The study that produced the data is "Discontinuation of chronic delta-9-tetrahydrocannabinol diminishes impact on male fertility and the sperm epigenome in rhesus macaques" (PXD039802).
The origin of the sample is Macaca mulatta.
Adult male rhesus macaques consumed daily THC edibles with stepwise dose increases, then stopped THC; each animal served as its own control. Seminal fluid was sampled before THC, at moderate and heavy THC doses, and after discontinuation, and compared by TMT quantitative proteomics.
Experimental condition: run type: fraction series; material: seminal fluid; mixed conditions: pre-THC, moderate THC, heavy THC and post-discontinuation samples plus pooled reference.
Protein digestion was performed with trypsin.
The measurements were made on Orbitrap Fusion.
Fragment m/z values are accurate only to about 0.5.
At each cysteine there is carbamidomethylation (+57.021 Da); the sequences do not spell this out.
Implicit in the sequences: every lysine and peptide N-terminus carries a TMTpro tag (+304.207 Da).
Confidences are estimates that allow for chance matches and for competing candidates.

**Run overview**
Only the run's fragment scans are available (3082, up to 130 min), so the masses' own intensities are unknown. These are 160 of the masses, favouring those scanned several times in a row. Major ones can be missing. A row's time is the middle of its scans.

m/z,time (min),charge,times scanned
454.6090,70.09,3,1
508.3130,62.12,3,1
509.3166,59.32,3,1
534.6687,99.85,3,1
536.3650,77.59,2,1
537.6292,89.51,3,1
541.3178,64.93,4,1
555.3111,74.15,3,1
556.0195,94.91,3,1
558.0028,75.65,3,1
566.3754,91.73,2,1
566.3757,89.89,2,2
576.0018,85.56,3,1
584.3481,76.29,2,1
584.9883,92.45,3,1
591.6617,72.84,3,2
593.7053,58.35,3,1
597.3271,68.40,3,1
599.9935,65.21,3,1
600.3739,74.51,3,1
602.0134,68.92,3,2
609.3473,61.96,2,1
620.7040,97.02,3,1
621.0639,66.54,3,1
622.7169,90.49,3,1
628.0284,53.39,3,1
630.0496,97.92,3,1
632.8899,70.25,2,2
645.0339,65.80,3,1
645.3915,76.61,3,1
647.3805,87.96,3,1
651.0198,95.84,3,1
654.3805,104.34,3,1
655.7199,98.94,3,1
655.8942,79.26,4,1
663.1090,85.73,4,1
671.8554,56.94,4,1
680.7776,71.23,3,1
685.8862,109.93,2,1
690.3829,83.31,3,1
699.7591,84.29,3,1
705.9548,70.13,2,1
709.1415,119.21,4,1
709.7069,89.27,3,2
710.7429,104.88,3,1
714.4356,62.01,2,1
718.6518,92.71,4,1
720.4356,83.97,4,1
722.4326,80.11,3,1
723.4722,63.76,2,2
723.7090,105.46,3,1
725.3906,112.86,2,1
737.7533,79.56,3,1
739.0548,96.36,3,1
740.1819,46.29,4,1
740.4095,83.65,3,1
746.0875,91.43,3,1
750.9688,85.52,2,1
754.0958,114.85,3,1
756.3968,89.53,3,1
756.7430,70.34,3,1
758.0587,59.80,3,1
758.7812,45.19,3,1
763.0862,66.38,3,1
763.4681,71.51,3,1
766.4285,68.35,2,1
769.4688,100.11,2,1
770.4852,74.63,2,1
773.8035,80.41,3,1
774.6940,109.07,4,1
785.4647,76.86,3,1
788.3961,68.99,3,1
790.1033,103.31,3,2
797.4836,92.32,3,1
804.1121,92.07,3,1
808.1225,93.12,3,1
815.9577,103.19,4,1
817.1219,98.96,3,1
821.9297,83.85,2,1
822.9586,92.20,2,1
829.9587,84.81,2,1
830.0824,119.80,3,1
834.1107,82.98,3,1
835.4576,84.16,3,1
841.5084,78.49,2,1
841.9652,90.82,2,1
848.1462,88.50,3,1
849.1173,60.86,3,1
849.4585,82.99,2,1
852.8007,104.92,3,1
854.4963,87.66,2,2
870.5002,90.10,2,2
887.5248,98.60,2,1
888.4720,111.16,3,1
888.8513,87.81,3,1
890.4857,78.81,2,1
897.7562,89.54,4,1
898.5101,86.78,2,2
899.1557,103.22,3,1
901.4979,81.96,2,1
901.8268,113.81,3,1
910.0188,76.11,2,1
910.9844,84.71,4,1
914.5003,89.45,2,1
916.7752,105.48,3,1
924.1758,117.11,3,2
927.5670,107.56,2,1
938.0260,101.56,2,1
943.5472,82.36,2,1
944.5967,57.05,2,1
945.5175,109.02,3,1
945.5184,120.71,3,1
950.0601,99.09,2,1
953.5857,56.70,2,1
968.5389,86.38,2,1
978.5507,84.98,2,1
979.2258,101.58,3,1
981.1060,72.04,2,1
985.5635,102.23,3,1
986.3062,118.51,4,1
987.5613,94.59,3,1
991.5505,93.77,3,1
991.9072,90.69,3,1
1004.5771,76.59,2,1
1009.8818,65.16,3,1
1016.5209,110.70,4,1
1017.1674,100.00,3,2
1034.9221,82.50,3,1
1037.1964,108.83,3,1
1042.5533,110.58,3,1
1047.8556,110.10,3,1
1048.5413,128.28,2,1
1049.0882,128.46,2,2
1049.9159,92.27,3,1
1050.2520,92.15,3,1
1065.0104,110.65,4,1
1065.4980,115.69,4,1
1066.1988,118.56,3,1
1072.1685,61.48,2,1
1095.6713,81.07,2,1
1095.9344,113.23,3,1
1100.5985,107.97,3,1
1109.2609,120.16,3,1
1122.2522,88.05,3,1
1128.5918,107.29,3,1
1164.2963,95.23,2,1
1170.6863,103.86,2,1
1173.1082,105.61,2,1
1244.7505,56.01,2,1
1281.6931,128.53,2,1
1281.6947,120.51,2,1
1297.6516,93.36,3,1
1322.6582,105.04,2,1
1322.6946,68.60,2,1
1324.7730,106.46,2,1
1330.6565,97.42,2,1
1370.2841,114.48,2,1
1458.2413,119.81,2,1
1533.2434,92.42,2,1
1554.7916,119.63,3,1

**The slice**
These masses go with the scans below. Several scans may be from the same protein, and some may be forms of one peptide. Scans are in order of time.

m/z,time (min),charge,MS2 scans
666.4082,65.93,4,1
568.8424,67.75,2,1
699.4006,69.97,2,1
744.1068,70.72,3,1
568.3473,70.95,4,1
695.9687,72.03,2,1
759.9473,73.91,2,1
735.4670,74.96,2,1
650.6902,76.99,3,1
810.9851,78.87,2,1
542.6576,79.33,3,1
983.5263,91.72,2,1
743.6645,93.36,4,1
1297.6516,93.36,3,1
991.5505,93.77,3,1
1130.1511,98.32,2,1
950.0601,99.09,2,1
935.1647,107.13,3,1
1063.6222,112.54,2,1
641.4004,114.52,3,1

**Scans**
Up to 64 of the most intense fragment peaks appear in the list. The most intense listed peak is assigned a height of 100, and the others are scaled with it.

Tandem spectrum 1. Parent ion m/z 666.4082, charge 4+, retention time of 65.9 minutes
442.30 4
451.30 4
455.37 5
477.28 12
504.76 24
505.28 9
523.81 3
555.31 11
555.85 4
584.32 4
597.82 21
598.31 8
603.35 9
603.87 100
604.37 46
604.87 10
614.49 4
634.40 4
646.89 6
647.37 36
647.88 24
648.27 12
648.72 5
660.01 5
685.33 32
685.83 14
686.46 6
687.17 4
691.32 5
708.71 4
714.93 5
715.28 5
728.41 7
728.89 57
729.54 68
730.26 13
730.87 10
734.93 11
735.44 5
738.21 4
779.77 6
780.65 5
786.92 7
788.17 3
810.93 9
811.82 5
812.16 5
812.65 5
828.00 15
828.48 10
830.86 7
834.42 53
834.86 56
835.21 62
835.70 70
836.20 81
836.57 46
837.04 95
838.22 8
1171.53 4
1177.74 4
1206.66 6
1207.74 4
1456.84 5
Fragment annotation: 451.30: y_1 | 442.30: y_2++ | 555.31: y_4++ | 1206.66: y_5 | 603.87: y_5++ | 685.33: y_6++ | 734.93: y_7++ | 828.00: y_8++ | 477.28: b_2 | 455.37: b_3++ | 504.76: b_4++ | 597.82: b_5++ | 647.37: b_6++ | 1456.84: b_7 | 728.89: b_7++ | 1177.74: b_5-NH3 | 1207.74: y_5 isotope
Putative peptide: GDKVWVYPPEKK (99%)
Source protein: Hemopexin (EGK_06541, G7NE15)

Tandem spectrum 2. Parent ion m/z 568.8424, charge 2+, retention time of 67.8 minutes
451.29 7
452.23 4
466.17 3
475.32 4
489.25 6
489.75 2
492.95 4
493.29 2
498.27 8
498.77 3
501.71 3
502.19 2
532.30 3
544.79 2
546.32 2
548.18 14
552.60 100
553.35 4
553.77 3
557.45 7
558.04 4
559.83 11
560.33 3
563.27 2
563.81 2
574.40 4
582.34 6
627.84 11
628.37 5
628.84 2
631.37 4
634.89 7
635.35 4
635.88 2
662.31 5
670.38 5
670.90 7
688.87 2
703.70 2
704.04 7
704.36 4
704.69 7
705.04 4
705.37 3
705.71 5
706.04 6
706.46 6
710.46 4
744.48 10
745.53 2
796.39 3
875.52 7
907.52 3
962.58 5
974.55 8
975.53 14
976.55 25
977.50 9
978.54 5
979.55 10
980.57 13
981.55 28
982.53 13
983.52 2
Fragment annotation: 563.27: y_5 | 662.31: y_6 | 475.32: b_2 | 574.40: b_3 | 631.37: b_4 | 744.48: b_5 | 875.52: b_6 | 962.58: b_7 | 559.83: precursor-H2O++ | 745.53: b_5 isotope
Putative peptide: GIVGLMSR (90%)
Source protein: Epididymal protein 13 (EDDM13, A0A5F8A9R4)

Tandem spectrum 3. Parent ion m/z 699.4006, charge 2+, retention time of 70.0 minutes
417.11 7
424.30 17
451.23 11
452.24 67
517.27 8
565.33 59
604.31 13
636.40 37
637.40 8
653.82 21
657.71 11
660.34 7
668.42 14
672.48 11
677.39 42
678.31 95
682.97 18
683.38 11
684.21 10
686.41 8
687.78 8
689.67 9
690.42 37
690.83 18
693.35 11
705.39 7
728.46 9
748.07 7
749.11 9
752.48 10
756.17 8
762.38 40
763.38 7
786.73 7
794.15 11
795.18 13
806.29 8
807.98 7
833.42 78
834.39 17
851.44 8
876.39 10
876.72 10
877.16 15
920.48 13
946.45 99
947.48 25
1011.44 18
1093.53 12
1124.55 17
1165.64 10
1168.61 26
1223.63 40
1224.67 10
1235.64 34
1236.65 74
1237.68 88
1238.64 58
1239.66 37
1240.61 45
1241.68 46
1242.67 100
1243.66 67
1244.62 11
Fragment annotation: 604.31: y_5 | 705.39: y_6 | 762.38: y_7 | 833.42: y_8 | 417.11: y_8++ | 946.45: y_9 | 452.24: b_1 | 565.33: b_2 | 636.40: b_3 | 693.35: b_4 | 851.44: b_6 | 1011.44: b_7 | 1124.55: b_8 | 1223.63: b_9 | 424.30: a_1 | 690.42: precursor-H2O++ | 637.40: b_3 isotope | 763.38: y_7 isotope | 834.39: y_8 isotope | 947.48: y_9 isotope | 1224.67: b_9 isotope
Putative peptide: FIAGTGCLVR (99%)
Source protein: Glycerol-3-phosphate phosphatase (PGP, A0A5F7ZS74)

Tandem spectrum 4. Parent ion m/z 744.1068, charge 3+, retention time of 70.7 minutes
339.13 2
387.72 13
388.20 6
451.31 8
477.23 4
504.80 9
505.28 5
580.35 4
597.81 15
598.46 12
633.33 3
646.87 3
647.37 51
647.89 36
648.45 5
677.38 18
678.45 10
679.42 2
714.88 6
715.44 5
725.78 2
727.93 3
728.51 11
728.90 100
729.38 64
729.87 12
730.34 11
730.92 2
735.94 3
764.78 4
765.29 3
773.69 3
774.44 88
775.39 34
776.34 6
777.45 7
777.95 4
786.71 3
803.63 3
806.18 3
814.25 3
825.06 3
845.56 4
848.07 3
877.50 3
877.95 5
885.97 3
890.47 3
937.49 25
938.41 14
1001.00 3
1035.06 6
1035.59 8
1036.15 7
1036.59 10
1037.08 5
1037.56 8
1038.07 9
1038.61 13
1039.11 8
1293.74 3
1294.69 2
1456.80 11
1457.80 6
Compared with scan 1, this peptide measures about 432.31 Da lighter. Shared peaks include scan 1's b_2, b_4++, b_5++, b_6++, b_7, b_7++ and y_1. Moved by the same mass, divided by the ion's charge: scan 1's y_5 to 774.44 (y_4 here), y_5++ to 387.72 (y_4++ here).
Fragment annotation: 451.31: y_1 | 580.35: y_2 | 677.38: y_3 | 774.44: y_4 | 387.72: y_4++ | 937.49: y_5 | 1036.59: y_6 | 877.50: y_9++ | 477.23: b_2 | 504.80: b_4++ | 597.81: b_5++ | 1293.74: b_6 | 647.37: b_6++ | 1456.80: b_7 | 728.90: b_7++ | 777.45: b_8++ | 890.47: b_10++ | 678.45: y_3 isotope | 775.39: y_4 isotope | 938.41: y_5 isotope | 1294.69: b_6 isotope | 1457.80: b_7 isotope
Putative peptide: GDKVWVYPPEK (99%)
Source protein: Hemopexin (EGK_06541, G7NE15)

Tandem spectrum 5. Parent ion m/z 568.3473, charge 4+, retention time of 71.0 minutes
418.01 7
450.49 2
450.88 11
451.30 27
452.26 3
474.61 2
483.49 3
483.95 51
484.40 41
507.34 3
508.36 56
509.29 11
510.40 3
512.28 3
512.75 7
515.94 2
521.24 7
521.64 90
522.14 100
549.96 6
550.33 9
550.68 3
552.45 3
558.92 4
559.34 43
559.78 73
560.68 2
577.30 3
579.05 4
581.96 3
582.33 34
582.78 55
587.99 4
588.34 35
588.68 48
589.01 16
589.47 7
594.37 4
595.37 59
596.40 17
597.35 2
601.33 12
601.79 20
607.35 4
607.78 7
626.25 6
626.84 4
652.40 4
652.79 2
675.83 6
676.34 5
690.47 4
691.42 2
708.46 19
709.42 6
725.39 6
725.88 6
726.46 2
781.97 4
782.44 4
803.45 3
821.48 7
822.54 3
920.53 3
Fragment annotation: 451.30: y_1 | 508.36: y_2 | 595.37: y_3 | 708.46: y_4 | 821.48: y_5 | 920.53: y_6 | 450.88: b_6+++ | 483.95: b_7+++ | 781.97: b_8++ | 521.64: b_8+++ | 559.34: b_9+++ | 588.68: b_10+++ | 690.47: y_4-H2O | 452.26: y_1 isotope | 509.29: y_2 isotope | 596.40: y_3 isotope | 822.54: y_5 isotope
Putative peptide: KDFDHVVLLSGK (98%)
Source protein: ADAM metallopeptidase domain 7 (ADAM7, A0A5K1VF20)

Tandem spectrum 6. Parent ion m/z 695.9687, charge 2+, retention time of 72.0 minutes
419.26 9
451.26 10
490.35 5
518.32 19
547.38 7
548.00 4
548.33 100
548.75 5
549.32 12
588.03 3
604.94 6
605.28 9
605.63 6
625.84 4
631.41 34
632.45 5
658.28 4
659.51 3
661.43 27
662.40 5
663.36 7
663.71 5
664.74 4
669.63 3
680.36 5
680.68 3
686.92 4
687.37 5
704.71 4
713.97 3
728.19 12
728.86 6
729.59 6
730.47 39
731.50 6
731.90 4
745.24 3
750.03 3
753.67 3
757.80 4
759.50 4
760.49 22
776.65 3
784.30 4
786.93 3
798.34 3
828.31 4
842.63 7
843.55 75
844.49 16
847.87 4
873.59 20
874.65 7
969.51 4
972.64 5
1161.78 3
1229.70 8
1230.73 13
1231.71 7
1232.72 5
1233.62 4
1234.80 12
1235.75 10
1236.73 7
Fragment annotation: 451.26: y_1 | 548.33: y_2 | 661.43: y_3 | 760.49: y_4 | 873.59: y_5 | 972.64: y_6 | 419.26: b_1 | 518.32: b_2 | 631.41: b_3 | 730.47: b_4 | 843.55: b_5 | 490.35: a_2 | 632.45: b_3 isotope | 662.40: y_3 isotope | 731.50: b_4 isotope | 844.49: b_5 isotope | 874.65: y_5 isotope
Putative peptide: NVIVIPK (99%)
Source protein: Aldo-keto reductase family 1 member B10 (AKR1B10, H9EX79)

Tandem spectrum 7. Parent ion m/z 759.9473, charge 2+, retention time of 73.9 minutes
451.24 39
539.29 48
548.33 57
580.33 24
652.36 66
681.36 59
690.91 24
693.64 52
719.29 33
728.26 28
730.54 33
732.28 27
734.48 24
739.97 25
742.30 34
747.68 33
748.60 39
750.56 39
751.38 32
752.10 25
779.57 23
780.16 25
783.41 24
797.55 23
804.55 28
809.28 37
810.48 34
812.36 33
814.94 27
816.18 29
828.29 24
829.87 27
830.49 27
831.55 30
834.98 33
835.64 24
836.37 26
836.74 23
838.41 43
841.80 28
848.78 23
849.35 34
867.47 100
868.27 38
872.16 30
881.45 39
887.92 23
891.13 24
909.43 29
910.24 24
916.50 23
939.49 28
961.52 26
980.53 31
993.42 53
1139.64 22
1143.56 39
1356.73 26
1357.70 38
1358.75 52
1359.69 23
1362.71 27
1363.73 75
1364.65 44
Fragment annotation: 451.24: y_1 | 580.33: y_2 | 681.36: y_3 | 867.47: y_4 | 980.53: y_5 | 1143.56: y_6 | 539.29: b_2 | 652.36: b_3 | 838.41: b_4 | 939.49: b_5 | 868.27: y_4 isotope
Putative peptide: AYIWTEK (99%)
Source protein: LRRC37A/B like protein 1 C-terminal domain-containing protein (LOC716147, A0A5F8A484)

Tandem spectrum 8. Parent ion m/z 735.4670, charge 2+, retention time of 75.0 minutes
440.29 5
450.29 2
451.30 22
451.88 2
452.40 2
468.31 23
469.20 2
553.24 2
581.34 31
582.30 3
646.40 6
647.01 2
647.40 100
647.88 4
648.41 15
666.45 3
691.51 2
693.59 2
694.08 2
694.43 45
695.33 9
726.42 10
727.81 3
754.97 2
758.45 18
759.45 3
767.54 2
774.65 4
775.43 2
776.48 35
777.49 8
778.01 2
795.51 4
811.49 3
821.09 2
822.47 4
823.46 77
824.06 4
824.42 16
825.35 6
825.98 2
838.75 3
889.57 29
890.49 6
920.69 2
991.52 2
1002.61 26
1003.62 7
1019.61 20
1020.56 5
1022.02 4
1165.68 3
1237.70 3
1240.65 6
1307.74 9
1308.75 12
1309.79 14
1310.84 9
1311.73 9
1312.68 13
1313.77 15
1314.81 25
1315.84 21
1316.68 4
Fragment annotation: 451.30: y_1 | 647.40: y_3 | 776.48: y_4 | 889.57: y_5 | 1002.61: y_6 | 468.31: b_1 | 581.34: b_2 | 694.43: b_3 | 823.46: b_4 | 1019.61: b_6 | 758.45: y_4-H2O | 440.29: a_1 | 666.45: a_3 | 795.51: a_4 | 726.42: precursor-H2O++ | 469.20: b_1 isotope | 582.30: b_2 isotope | 695.33: b_3 isotope | 777.49: y_4 isotope | 890.49: y_5 isotope | 1003.62: y_6 isotope | 1020.56: b_6 isotope
Putative peptide: YLIEPVK (99%)
Source protein: ADAM metallopeptidase domain 7 (ADAM7, A0A5K1VF20)

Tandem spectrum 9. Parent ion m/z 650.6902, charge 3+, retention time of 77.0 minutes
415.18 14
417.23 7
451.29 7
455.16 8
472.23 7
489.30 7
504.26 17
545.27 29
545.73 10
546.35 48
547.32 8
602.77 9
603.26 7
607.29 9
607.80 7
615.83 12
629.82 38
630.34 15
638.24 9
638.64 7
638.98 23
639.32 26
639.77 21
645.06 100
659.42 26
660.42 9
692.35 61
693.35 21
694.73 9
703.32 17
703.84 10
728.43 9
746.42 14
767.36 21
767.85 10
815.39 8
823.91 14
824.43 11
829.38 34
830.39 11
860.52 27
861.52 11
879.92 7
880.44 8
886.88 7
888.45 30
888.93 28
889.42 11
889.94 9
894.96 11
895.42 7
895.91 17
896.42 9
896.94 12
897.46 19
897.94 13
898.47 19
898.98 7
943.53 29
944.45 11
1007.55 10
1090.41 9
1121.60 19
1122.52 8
Fragment annotation: 417.23: y_3 | 545.27: y_4 | 692.35: y_5 | 829.38: y_6 | 415.18: y_6++ | 943.53: y_7 | 472.23: y_7++ | 545.73: y_8++ | 602.77: y_9++ | 489.30: b_2 | 546.35: b_3 | 659.42: b_4 | 746.42: b_5 | 860.52: b_6 | 1007.55: b_7 | 504.26: b_7++ | 1121.60: b_8 | 629.82: b_9++ | 703.84: b_10++ | 767.36: b_11++ | 823.91: b_12++ | 888.45: b_13++ | 728.43: b_5-H2O | 645.06: precursor-H2O+++ | 547.32: b_3 isotope | 660.42: b_4 isotope | 693.35: y_5 isotope | 830.39: y_6 isotope | 861.52: b_6 isotope | 944.45: y_7 isotope | 1122.52: b_8 isotope
Putative peptide: ALGISNFNHFQIER (99%)
Source protein: Aldo-keto reductase family 1 member B10 (AKR1B10, H9EX79)

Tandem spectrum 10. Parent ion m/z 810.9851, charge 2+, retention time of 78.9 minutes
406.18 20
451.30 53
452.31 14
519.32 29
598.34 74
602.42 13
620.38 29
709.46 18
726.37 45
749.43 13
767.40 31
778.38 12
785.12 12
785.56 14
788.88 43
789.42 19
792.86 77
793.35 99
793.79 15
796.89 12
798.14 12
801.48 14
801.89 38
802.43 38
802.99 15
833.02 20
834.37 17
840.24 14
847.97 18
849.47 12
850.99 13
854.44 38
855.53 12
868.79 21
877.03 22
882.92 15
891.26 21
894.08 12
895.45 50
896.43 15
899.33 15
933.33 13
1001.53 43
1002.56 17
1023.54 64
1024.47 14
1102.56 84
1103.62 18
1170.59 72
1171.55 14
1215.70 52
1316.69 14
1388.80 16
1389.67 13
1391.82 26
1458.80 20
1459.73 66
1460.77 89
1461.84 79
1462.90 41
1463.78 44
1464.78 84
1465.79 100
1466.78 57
Fragment annotation: 451.30: y_1 | 598.34: y_2 | 726.37: y_3 | 854.44: y_4 | 1001.53: y_5 | 1102.56: y_6 | 1215.70: y_7 | 406.18: b_1 | 519.32: b_2 | 620.38: b_3 | 767.40: b_4 | 895.45: b_5 | 1023.54: b_6 | 1170.59: b_7 | 709.46: y_3-NH3 | 602.42: b_3-H2O | 749.43: b_4-H2O | 801.89: precursor-H2O++ | 452.31: y_1 isotope | 855.53: y_4 isotope | 896.43: b_5 isotope | 1002.56: y_5 isotope | 1024.47: b_6 isotope | 1103.62: y_6 isotope | 1171.55: b_7 isotope
Putative peptide: TITFQQFK (99%)
Source protein: Tubulin polymerization promoting protein family member 2 (TPPP2, F7GL65)

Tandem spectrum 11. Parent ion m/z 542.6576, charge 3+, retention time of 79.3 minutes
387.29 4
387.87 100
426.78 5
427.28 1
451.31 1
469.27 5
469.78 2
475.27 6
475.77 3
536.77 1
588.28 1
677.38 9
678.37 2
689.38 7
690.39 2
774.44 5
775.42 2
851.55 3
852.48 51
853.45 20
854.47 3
Against scan 4, this peptide measures about 604.35 Da lighter. Recurring here: that scan's y_1, y_3, y_4 and y_4++. Shifted by that mass, divided by the ion's charge: that scan's b_6 to 689.38 (b_3 here), b_7 to 852.48 (b_4 here), b_7++ to 426.78 (b_4++ here), b_8++ to 475.27 (b_5++ here).
Fragment annotation: 451.31: y_1 | 677.38: y_3 | 774.44: y_4 | 387.87: y_4++ | 469.27: y_5++ | 689.38: b_3 | 852.48: b_4 | 426.78: b_4++ | 475.27: b_5++ | 678.37: y_3 isotope | 690.39: b_3 isotope | 775.42: y_4 isotope | 853.45: b_4 isotope
Putative peptide: VWVYPPEK (99%)
Source protein: Hemopexin (EGK_06541, G7NE15)

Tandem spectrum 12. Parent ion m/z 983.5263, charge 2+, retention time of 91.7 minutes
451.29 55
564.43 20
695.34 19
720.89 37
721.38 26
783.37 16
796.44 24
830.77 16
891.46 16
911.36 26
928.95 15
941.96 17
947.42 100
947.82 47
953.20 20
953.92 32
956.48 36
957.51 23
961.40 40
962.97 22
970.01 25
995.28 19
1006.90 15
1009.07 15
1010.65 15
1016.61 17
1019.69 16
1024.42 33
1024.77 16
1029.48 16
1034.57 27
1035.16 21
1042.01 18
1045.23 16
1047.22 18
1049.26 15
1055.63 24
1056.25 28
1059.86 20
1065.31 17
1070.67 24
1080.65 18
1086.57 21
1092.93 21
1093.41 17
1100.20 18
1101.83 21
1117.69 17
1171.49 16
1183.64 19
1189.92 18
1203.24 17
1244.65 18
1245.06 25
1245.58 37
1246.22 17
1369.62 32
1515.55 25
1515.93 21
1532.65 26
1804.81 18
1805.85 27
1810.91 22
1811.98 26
Fragment annotation: 451.29: y_1 | 564.43: y_2 | 695.34: y_3 | 796.44: y_4 | 956.48: y_5 | 1055.63: y_6 | 1183.64: y_7 | 1369.62: y_8 | 1532.65: y_9 | 783.37: b_3 | 911.36: b_4 | 1515.55: b_9 | 957.51: y_5 isotope
Putative peptide: EYWQVCTMLK (99%)
Source protein: Vanin 2 (VNN2, A0A5F7ZPM4)

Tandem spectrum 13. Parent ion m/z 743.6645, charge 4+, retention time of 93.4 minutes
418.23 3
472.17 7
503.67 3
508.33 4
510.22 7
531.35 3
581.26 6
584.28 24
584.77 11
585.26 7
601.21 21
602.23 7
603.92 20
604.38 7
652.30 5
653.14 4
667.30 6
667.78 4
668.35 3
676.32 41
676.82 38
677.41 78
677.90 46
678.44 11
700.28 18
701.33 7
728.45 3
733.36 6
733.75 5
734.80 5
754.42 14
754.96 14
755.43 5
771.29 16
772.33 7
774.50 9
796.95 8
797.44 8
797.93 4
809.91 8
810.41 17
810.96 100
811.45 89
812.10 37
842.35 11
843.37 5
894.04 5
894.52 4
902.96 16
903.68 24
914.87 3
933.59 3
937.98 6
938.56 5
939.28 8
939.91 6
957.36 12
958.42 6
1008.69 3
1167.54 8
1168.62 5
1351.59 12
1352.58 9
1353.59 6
Fragment annotation: 472.17: y_3 | 601.21: y_4 | 700.28: y_5 | 771.29: y_6 | 842.35: y_7 | 957.36: y_8 | 1167.54: y_10 | 584.28: y_10++ | 1351.59: y_12 | 676.32: y_12++ | 809.91: y_15++ | 418.23: b_1 | 531.35: b_2 | 774.50: b_4 | 603.92: b_5++ | 677.41: b_6++ | 754.96: b_8++ | 810.96: b_9++ | 902.96: b_11++ | 939.28: y_8-H2O | 667.30: y_12-H2O++ | 894.04: b_11-H2O++ | 602.23: y_4 isotope | 701.33: y_5 isotope | 772.33: y_6 isotope | 843.37: y_7 isotope | 958.42: y_8 isotope | 1168.62: y_10 isotope | 1352.58: y_12 isotope
Putative peptide: LLQDKFPGIPSPLDAAVECHR (99%)
Source protein: Hemopexin (EGK_06541, G7NE15)

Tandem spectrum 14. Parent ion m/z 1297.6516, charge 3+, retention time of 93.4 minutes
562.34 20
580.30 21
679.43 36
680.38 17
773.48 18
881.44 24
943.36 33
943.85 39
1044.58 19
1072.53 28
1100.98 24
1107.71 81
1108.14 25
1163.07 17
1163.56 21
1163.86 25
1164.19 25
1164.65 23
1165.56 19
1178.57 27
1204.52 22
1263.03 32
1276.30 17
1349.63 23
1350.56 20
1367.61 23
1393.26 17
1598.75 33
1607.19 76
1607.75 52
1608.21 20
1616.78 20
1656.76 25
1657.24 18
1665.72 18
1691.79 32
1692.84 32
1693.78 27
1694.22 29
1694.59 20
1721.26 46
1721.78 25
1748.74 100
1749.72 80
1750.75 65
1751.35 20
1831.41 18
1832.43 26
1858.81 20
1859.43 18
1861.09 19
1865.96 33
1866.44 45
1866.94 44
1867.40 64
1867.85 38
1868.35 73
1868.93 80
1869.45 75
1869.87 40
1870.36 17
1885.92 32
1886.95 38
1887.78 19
Fragment annotation: 580.30: y_2 | 679.43: y_3 | 881.44: y_5 | 1044.58: y_6 | 1204.52: y_7 | 1367.61: y_8 | 1691.79: y_11 | 1748.74: y_12 | 1885.92: y_13 | 943.36: y_13++ | 1665.72: y_27++ | 1694.22: y_28++ | 562.34: b_3 | 773.48: b_5 | 1178.57: b_9 | 1349.63: b_11 | 1100.98: b_19++ | 1263.03: b_22++ | 1607.19: b_27++ | 1721.26: b_29++ | 1598.75: b_14-H2O | 1072.53: b_18++ or y_26-H2O+++ | 1616.78: b_14 or y_26++ | 680.38: y_3 isotope | 1350.56: b_11 isotope | 1692.84: y_11 isotope | 1749.72: y_12 isotope | 1886.95: y_13 isotope
Putative peptide: SLGPNSCSANGPGLYLIHGPNLYCYSDVEK (99%)
Source protein: Hemopexin (EGK_06541, G7NE15)

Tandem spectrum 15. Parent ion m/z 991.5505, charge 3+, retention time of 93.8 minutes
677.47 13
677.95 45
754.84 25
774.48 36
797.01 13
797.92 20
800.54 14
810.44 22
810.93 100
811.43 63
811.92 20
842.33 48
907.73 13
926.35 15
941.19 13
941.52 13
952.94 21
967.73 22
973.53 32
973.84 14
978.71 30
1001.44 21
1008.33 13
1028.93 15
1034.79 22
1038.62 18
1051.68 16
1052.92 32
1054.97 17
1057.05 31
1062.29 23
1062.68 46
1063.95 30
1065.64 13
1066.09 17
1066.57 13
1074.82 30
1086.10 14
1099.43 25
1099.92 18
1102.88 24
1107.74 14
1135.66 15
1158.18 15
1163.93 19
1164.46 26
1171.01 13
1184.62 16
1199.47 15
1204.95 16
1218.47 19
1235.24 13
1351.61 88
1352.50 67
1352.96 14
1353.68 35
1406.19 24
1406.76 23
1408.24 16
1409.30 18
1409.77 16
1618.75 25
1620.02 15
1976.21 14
Fragment annotation: 842.33: y_7 | 1351.61: y_12 | 1618.75: y_15 | 1099.43: y_17++ | 774.48: b_4 | 677.47: b_6++ | 810.93: b_9++ | 1008.33: b_13++ | 1066.09: b_14++ | 1057.05: b_14-H2O++ or b_14-NH3++ | 1352.50: y_12 isotope
Putative peptide: LLQDKFPGIPSPLDAAVECHR with an M+1 precursor (70%) or none of these (30%)
Source protein: Hemopexin (EGK_06541, G7NE15), if the peptide is right

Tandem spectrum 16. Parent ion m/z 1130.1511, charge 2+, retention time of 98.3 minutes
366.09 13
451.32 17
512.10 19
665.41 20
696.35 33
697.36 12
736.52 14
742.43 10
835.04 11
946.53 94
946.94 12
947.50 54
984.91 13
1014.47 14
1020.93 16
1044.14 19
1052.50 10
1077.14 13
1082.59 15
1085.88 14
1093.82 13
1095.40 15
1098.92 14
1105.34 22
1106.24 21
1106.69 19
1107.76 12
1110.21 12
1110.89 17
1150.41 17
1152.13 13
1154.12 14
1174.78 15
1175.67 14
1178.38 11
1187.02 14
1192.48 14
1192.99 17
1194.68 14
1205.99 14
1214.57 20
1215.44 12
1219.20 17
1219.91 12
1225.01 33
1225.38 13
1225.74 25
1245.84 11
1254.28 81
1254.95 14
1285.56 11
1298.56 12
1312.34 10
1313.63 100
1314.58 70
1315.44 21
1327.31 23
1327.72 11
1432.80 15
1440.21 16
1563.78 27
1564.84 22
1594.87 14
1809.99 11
Fragment annotation: 451.32: y_1 | 665.41: y_3 | 736.52: y_4 | 946.53: y_6 | 1432.80: y_11 | 1563.78: y_12 | 696.35: b_3 | 1214.57: b_8 | 1313.63: b_9 | 1594.87: b_12 | 697.36: b_3 isotope | 1215.44: b_8 isotope | 1314.58: b_9 isotope | 1564.84: y_12 isotope
Putative peptide: YLDMGTTQVPLATLK (99%)
Source protein: a variant or close relative of LRRC37A/B like protein 1 C-terminal domain-containing protein (LOC716147, A0A5F8A484)

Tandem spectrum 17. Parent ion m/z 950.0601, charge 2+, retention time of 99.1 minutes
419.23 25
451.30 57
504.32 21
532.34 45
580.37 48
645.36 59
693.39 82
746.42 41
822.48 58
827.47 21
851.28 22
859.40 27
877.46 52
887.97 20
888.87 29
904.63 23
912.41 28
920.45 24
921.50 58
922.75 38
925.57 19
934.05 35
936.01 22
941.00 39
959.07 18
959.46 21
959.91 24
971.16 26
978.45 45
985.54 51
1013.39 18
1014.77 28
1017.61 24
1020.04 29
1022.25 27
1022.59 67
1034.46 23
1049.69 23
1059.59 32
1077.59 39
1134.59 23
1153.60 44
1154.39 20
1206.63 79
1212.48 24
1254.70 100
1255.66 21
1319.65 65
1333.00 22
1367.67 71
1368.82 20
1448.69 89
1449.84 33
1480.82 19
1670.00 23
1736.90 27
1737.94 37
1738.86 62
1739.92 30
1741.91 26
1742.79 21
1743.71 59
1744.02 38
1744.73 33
Fragment annotation: 451.30: y_1 | 580.37: y_2 | 693.39: y_3 | 822.48: y_4 | 921.50: y_5 | 1022.59: y_6 | 1153.60: y_7 | 1254.70: y_8 | 1367.67: y_9 | 1480.82: y_10 | 419.23: b_1 | 532.34: b_2 | 645.36: b_3 | 746.42: b_4 | 877.46: b_5 | 978.45: b_6 | 1077.59: b_7 | 1206.63: b_8 | 1319.65: b_9 | 1448.69: b_10 | 859.40: b_5-H2O | 1059.59: b_7-H2O | 504.32: a_2 | 941.00: precursor-H2O++ | 1255.66: y_8 isotope | 1368.82: y_9 isotope | 1449.84: b_10 isotope
Putative peptide: NILTMTVELEK (99%)
Source protein: LRRC37A/B like protein 1 C-terminal domain-containing protein (LOC716147, A0A5F8A484)

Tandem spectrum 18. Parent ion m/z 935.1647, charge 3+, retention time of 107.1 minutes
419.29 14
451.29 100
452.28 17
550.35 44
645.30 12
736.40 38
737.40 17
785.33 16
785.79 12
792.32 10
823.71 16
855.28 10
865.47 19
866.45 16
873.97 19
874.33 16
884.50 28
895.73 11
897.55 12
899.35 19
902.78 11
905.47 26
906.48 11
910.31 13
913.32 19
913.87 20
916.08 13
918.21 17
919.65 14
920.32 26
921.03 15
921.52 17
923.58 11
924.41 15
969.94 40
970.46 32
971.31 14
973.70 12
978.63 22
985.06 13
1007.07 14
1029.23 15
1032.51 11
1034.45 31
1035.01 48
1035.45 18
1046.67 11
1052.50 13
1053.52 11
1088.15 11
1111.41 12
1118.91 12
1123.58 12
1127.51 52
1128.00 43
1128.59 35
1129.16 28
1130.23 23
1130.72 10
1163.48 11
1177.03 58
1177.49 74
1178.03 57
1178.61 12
Fragment annotation: 451.29: y_1 | 550.35: y_2 | 736.40: y_3 | 865.47: y_4 | 978.63: y_5 | 419.29: b_1 | 645.30: b_3 | 792.32: b_4 | 905.47: b_5 | 1052.50: b_6 | 1123.58: b_7 | 785.33: b_11++ | 913.87: b_13++ | 969.94: b_14++ | 1035.01: b_15++ | 1127.51: b_16++ | 1177.49: b_17++ | 452.28: y_1 isotope | 737.40: y_3 isotope | 906.48: b_5 isotope
Putative peptide: NPEFIFACSQAQQLEWVK (99%)
Source protein: Alpha-mannosidase 2C1 (MAN2C1, I0FGW0)

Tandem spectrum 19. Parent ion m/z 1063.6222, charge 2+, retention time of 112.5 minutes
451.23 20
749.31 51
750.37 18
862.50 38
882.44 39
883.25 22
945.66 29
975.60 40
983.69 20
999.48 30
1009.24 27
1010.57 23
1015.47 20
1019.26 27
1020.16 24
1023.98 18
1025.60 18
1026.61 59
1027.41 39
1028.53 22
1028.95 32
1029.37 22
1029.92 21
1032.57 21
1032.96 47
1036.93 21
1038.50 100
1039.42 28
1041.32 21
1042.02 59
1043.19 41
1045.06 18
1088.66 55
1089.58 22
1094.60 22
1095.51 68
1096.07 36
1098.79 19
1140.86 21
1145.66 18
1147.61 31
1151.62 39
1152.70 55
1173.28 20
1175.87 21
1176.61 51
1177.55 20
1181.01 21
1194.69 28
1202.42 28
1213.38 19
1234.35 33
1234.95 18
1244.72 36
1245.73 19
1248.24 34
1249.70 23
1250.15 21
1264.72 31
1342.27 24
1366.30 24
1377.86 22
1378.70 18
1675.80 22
Fragment annotation: 451.23: y_1 | 882.44: y_5 | 1038.50: y_7 | 1151.62: y_8 | 1264.72: y_9 | 1377.86: y_10 | 749.31: b_4 | 862.50: b_5 | 975.60: b_6 | 1088.66: b_7 | 1145.66: b_8 | 1244.72: b_9 | 1675.80: b_13 | 750.37: b_4 isotope | 883.25: y_5 isotope | 1039.42: y_7 isotope | 1089.58: b_7 isotope | 1245.73: b_9 isotope | 1378.70: y_10 isotope
Putative peptide: LDTDILLGVTCGLK (99%)
Source protein: Glycerol-3-phosphate phosphatase (PGP, A0A5F7ZS74)

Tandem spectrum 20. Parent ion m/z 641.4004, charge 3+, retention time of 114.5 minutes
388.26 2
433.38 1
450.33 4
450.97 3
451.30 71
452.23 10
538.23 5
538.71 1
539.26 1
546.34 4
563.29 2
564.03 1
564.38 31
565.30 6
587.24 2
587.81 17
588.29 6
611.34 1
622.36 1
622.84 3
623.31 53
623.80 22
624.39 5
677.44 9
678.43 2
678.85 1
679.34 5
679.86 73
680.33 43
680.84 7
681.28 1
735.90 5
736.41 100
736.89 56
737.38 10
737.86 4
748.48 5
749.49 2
Fragment annotation: 451.30: y_1 | 564.38: y_2 | 677.44: y_3 | 748.48: y_4 | 538.23: b_7++ | 587.81: b_8++ | 623.31: b_9++ | 679.86: b_10++ | 736.41: b_11++ | 546.34: y_2-H2O | 452.23: y_1 isotope | 565.30: y_2 isotope | 678.43: y_3 isotope | 749.49: y_4 isotope
Putative peptide: LDTLAQEVALLK (90%)
Source protein: C-type lectin domain family 3 member B (CLEC3B, F6T0W5)

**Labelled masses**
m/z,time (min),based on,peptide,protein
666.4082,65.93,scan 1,GDKVWVYPPEKK,Hemopexin (G7NE15)
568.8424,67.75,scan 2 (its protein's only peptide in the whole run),GIVGLMSR,EDDM13 (rests on one peptide)
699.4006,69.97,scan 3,FIAGTGCLVR,PGP
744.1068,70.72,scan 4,GDKVWVYPPEK,Hemopexin (G7NE15)
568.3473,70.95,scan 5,KDFDHVVLLSGK,ADAM7
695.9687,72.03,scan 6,NVIVIPK,AKR1B10
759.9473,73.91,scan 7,AYIWTEK,LRRC37A/B like protein 1 C-terminal domain-containing protein (A0A5F8A484)
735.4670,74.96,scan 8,YLIEPVK,ADAM7
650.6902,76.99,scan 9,ALGISNFNHFQIER,AKR1B10
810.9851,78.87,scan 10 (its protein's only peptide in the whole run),TITFQQFK,TPPP2 (rests on one peptide)
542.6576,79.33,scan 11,VWVYPPEK,Hemopexin (G7NE15)
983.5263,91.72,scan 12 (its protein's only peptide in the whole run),EYWQVCTMLK,VNN2 (rests on one peptide)
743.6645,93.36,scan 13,LLQDKFPGIPSPLDAAVECHR,Hemopexin (G7NE15)
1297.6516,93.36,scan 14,SLGPNSCSANGPGLYLIHGPNLYCYSDVEK,Hemopexin (G7NE15)
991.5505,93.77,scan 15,LLQDKFPGIPSPLDAAVECHR with an M+1 precursor (uncertain),"Hemopexin (G7NE15), if the peptide is right"
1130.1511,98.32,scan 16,YLDMGTTQVPLATLK,a variant or close relative of LRRC37A/B like protein 1 C-terminal domain-containing protein (A0A5F8A484)
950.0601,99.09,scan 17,NILTMTVELEK,LRRC37A/B like protein 1 C-terminal domain-containing protein (A0A5F8A484)
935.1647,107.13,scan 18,NPEFIFACSQAQQLEWVK,MAN2C1
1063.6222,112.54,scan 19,LDTDILLGVTCGLK,PGP
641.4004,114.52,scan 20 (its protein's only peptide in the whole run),LDTLAQEVALLK,CLEC3B (rests on one peptide)

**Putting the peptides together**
- Scans 1, 4, 11, 13 and 14: 5 peptides of Hemopexin (EGK_06541, G7NE15). These scans cover residues 113-124, 131-151 and 412-441 of its 462 residues. Scan 15 may belong here too.
- Scans 3 and 19: 2 peptides of Glycerol-3-phosphate phosphatase (PGP, A0A5F7ZS74). These scans cover residues 212-221 and 263-276 of its 322 residues.
- Scans 5 and 8: 2 peptides of ADAM metallopeptidase domain 7 (ADAM7, A0A5K1VF20). These scans cover residues 140-146 and 283-294 of its 776 residues.
- Scans 6 and 9: 2 peptides of Aldo-keto reductase family 1 member B10 (AKR1B10, H9EX79). These scans cover residues 156-169 and 257-263 of its 316 residues.
- Scans 7, 16 and 17: 3 peptides of LRRC37A/B like protein 1 C-terminal domain-containing protein (LOC716147, A0A5F8A484) or of its close relatives.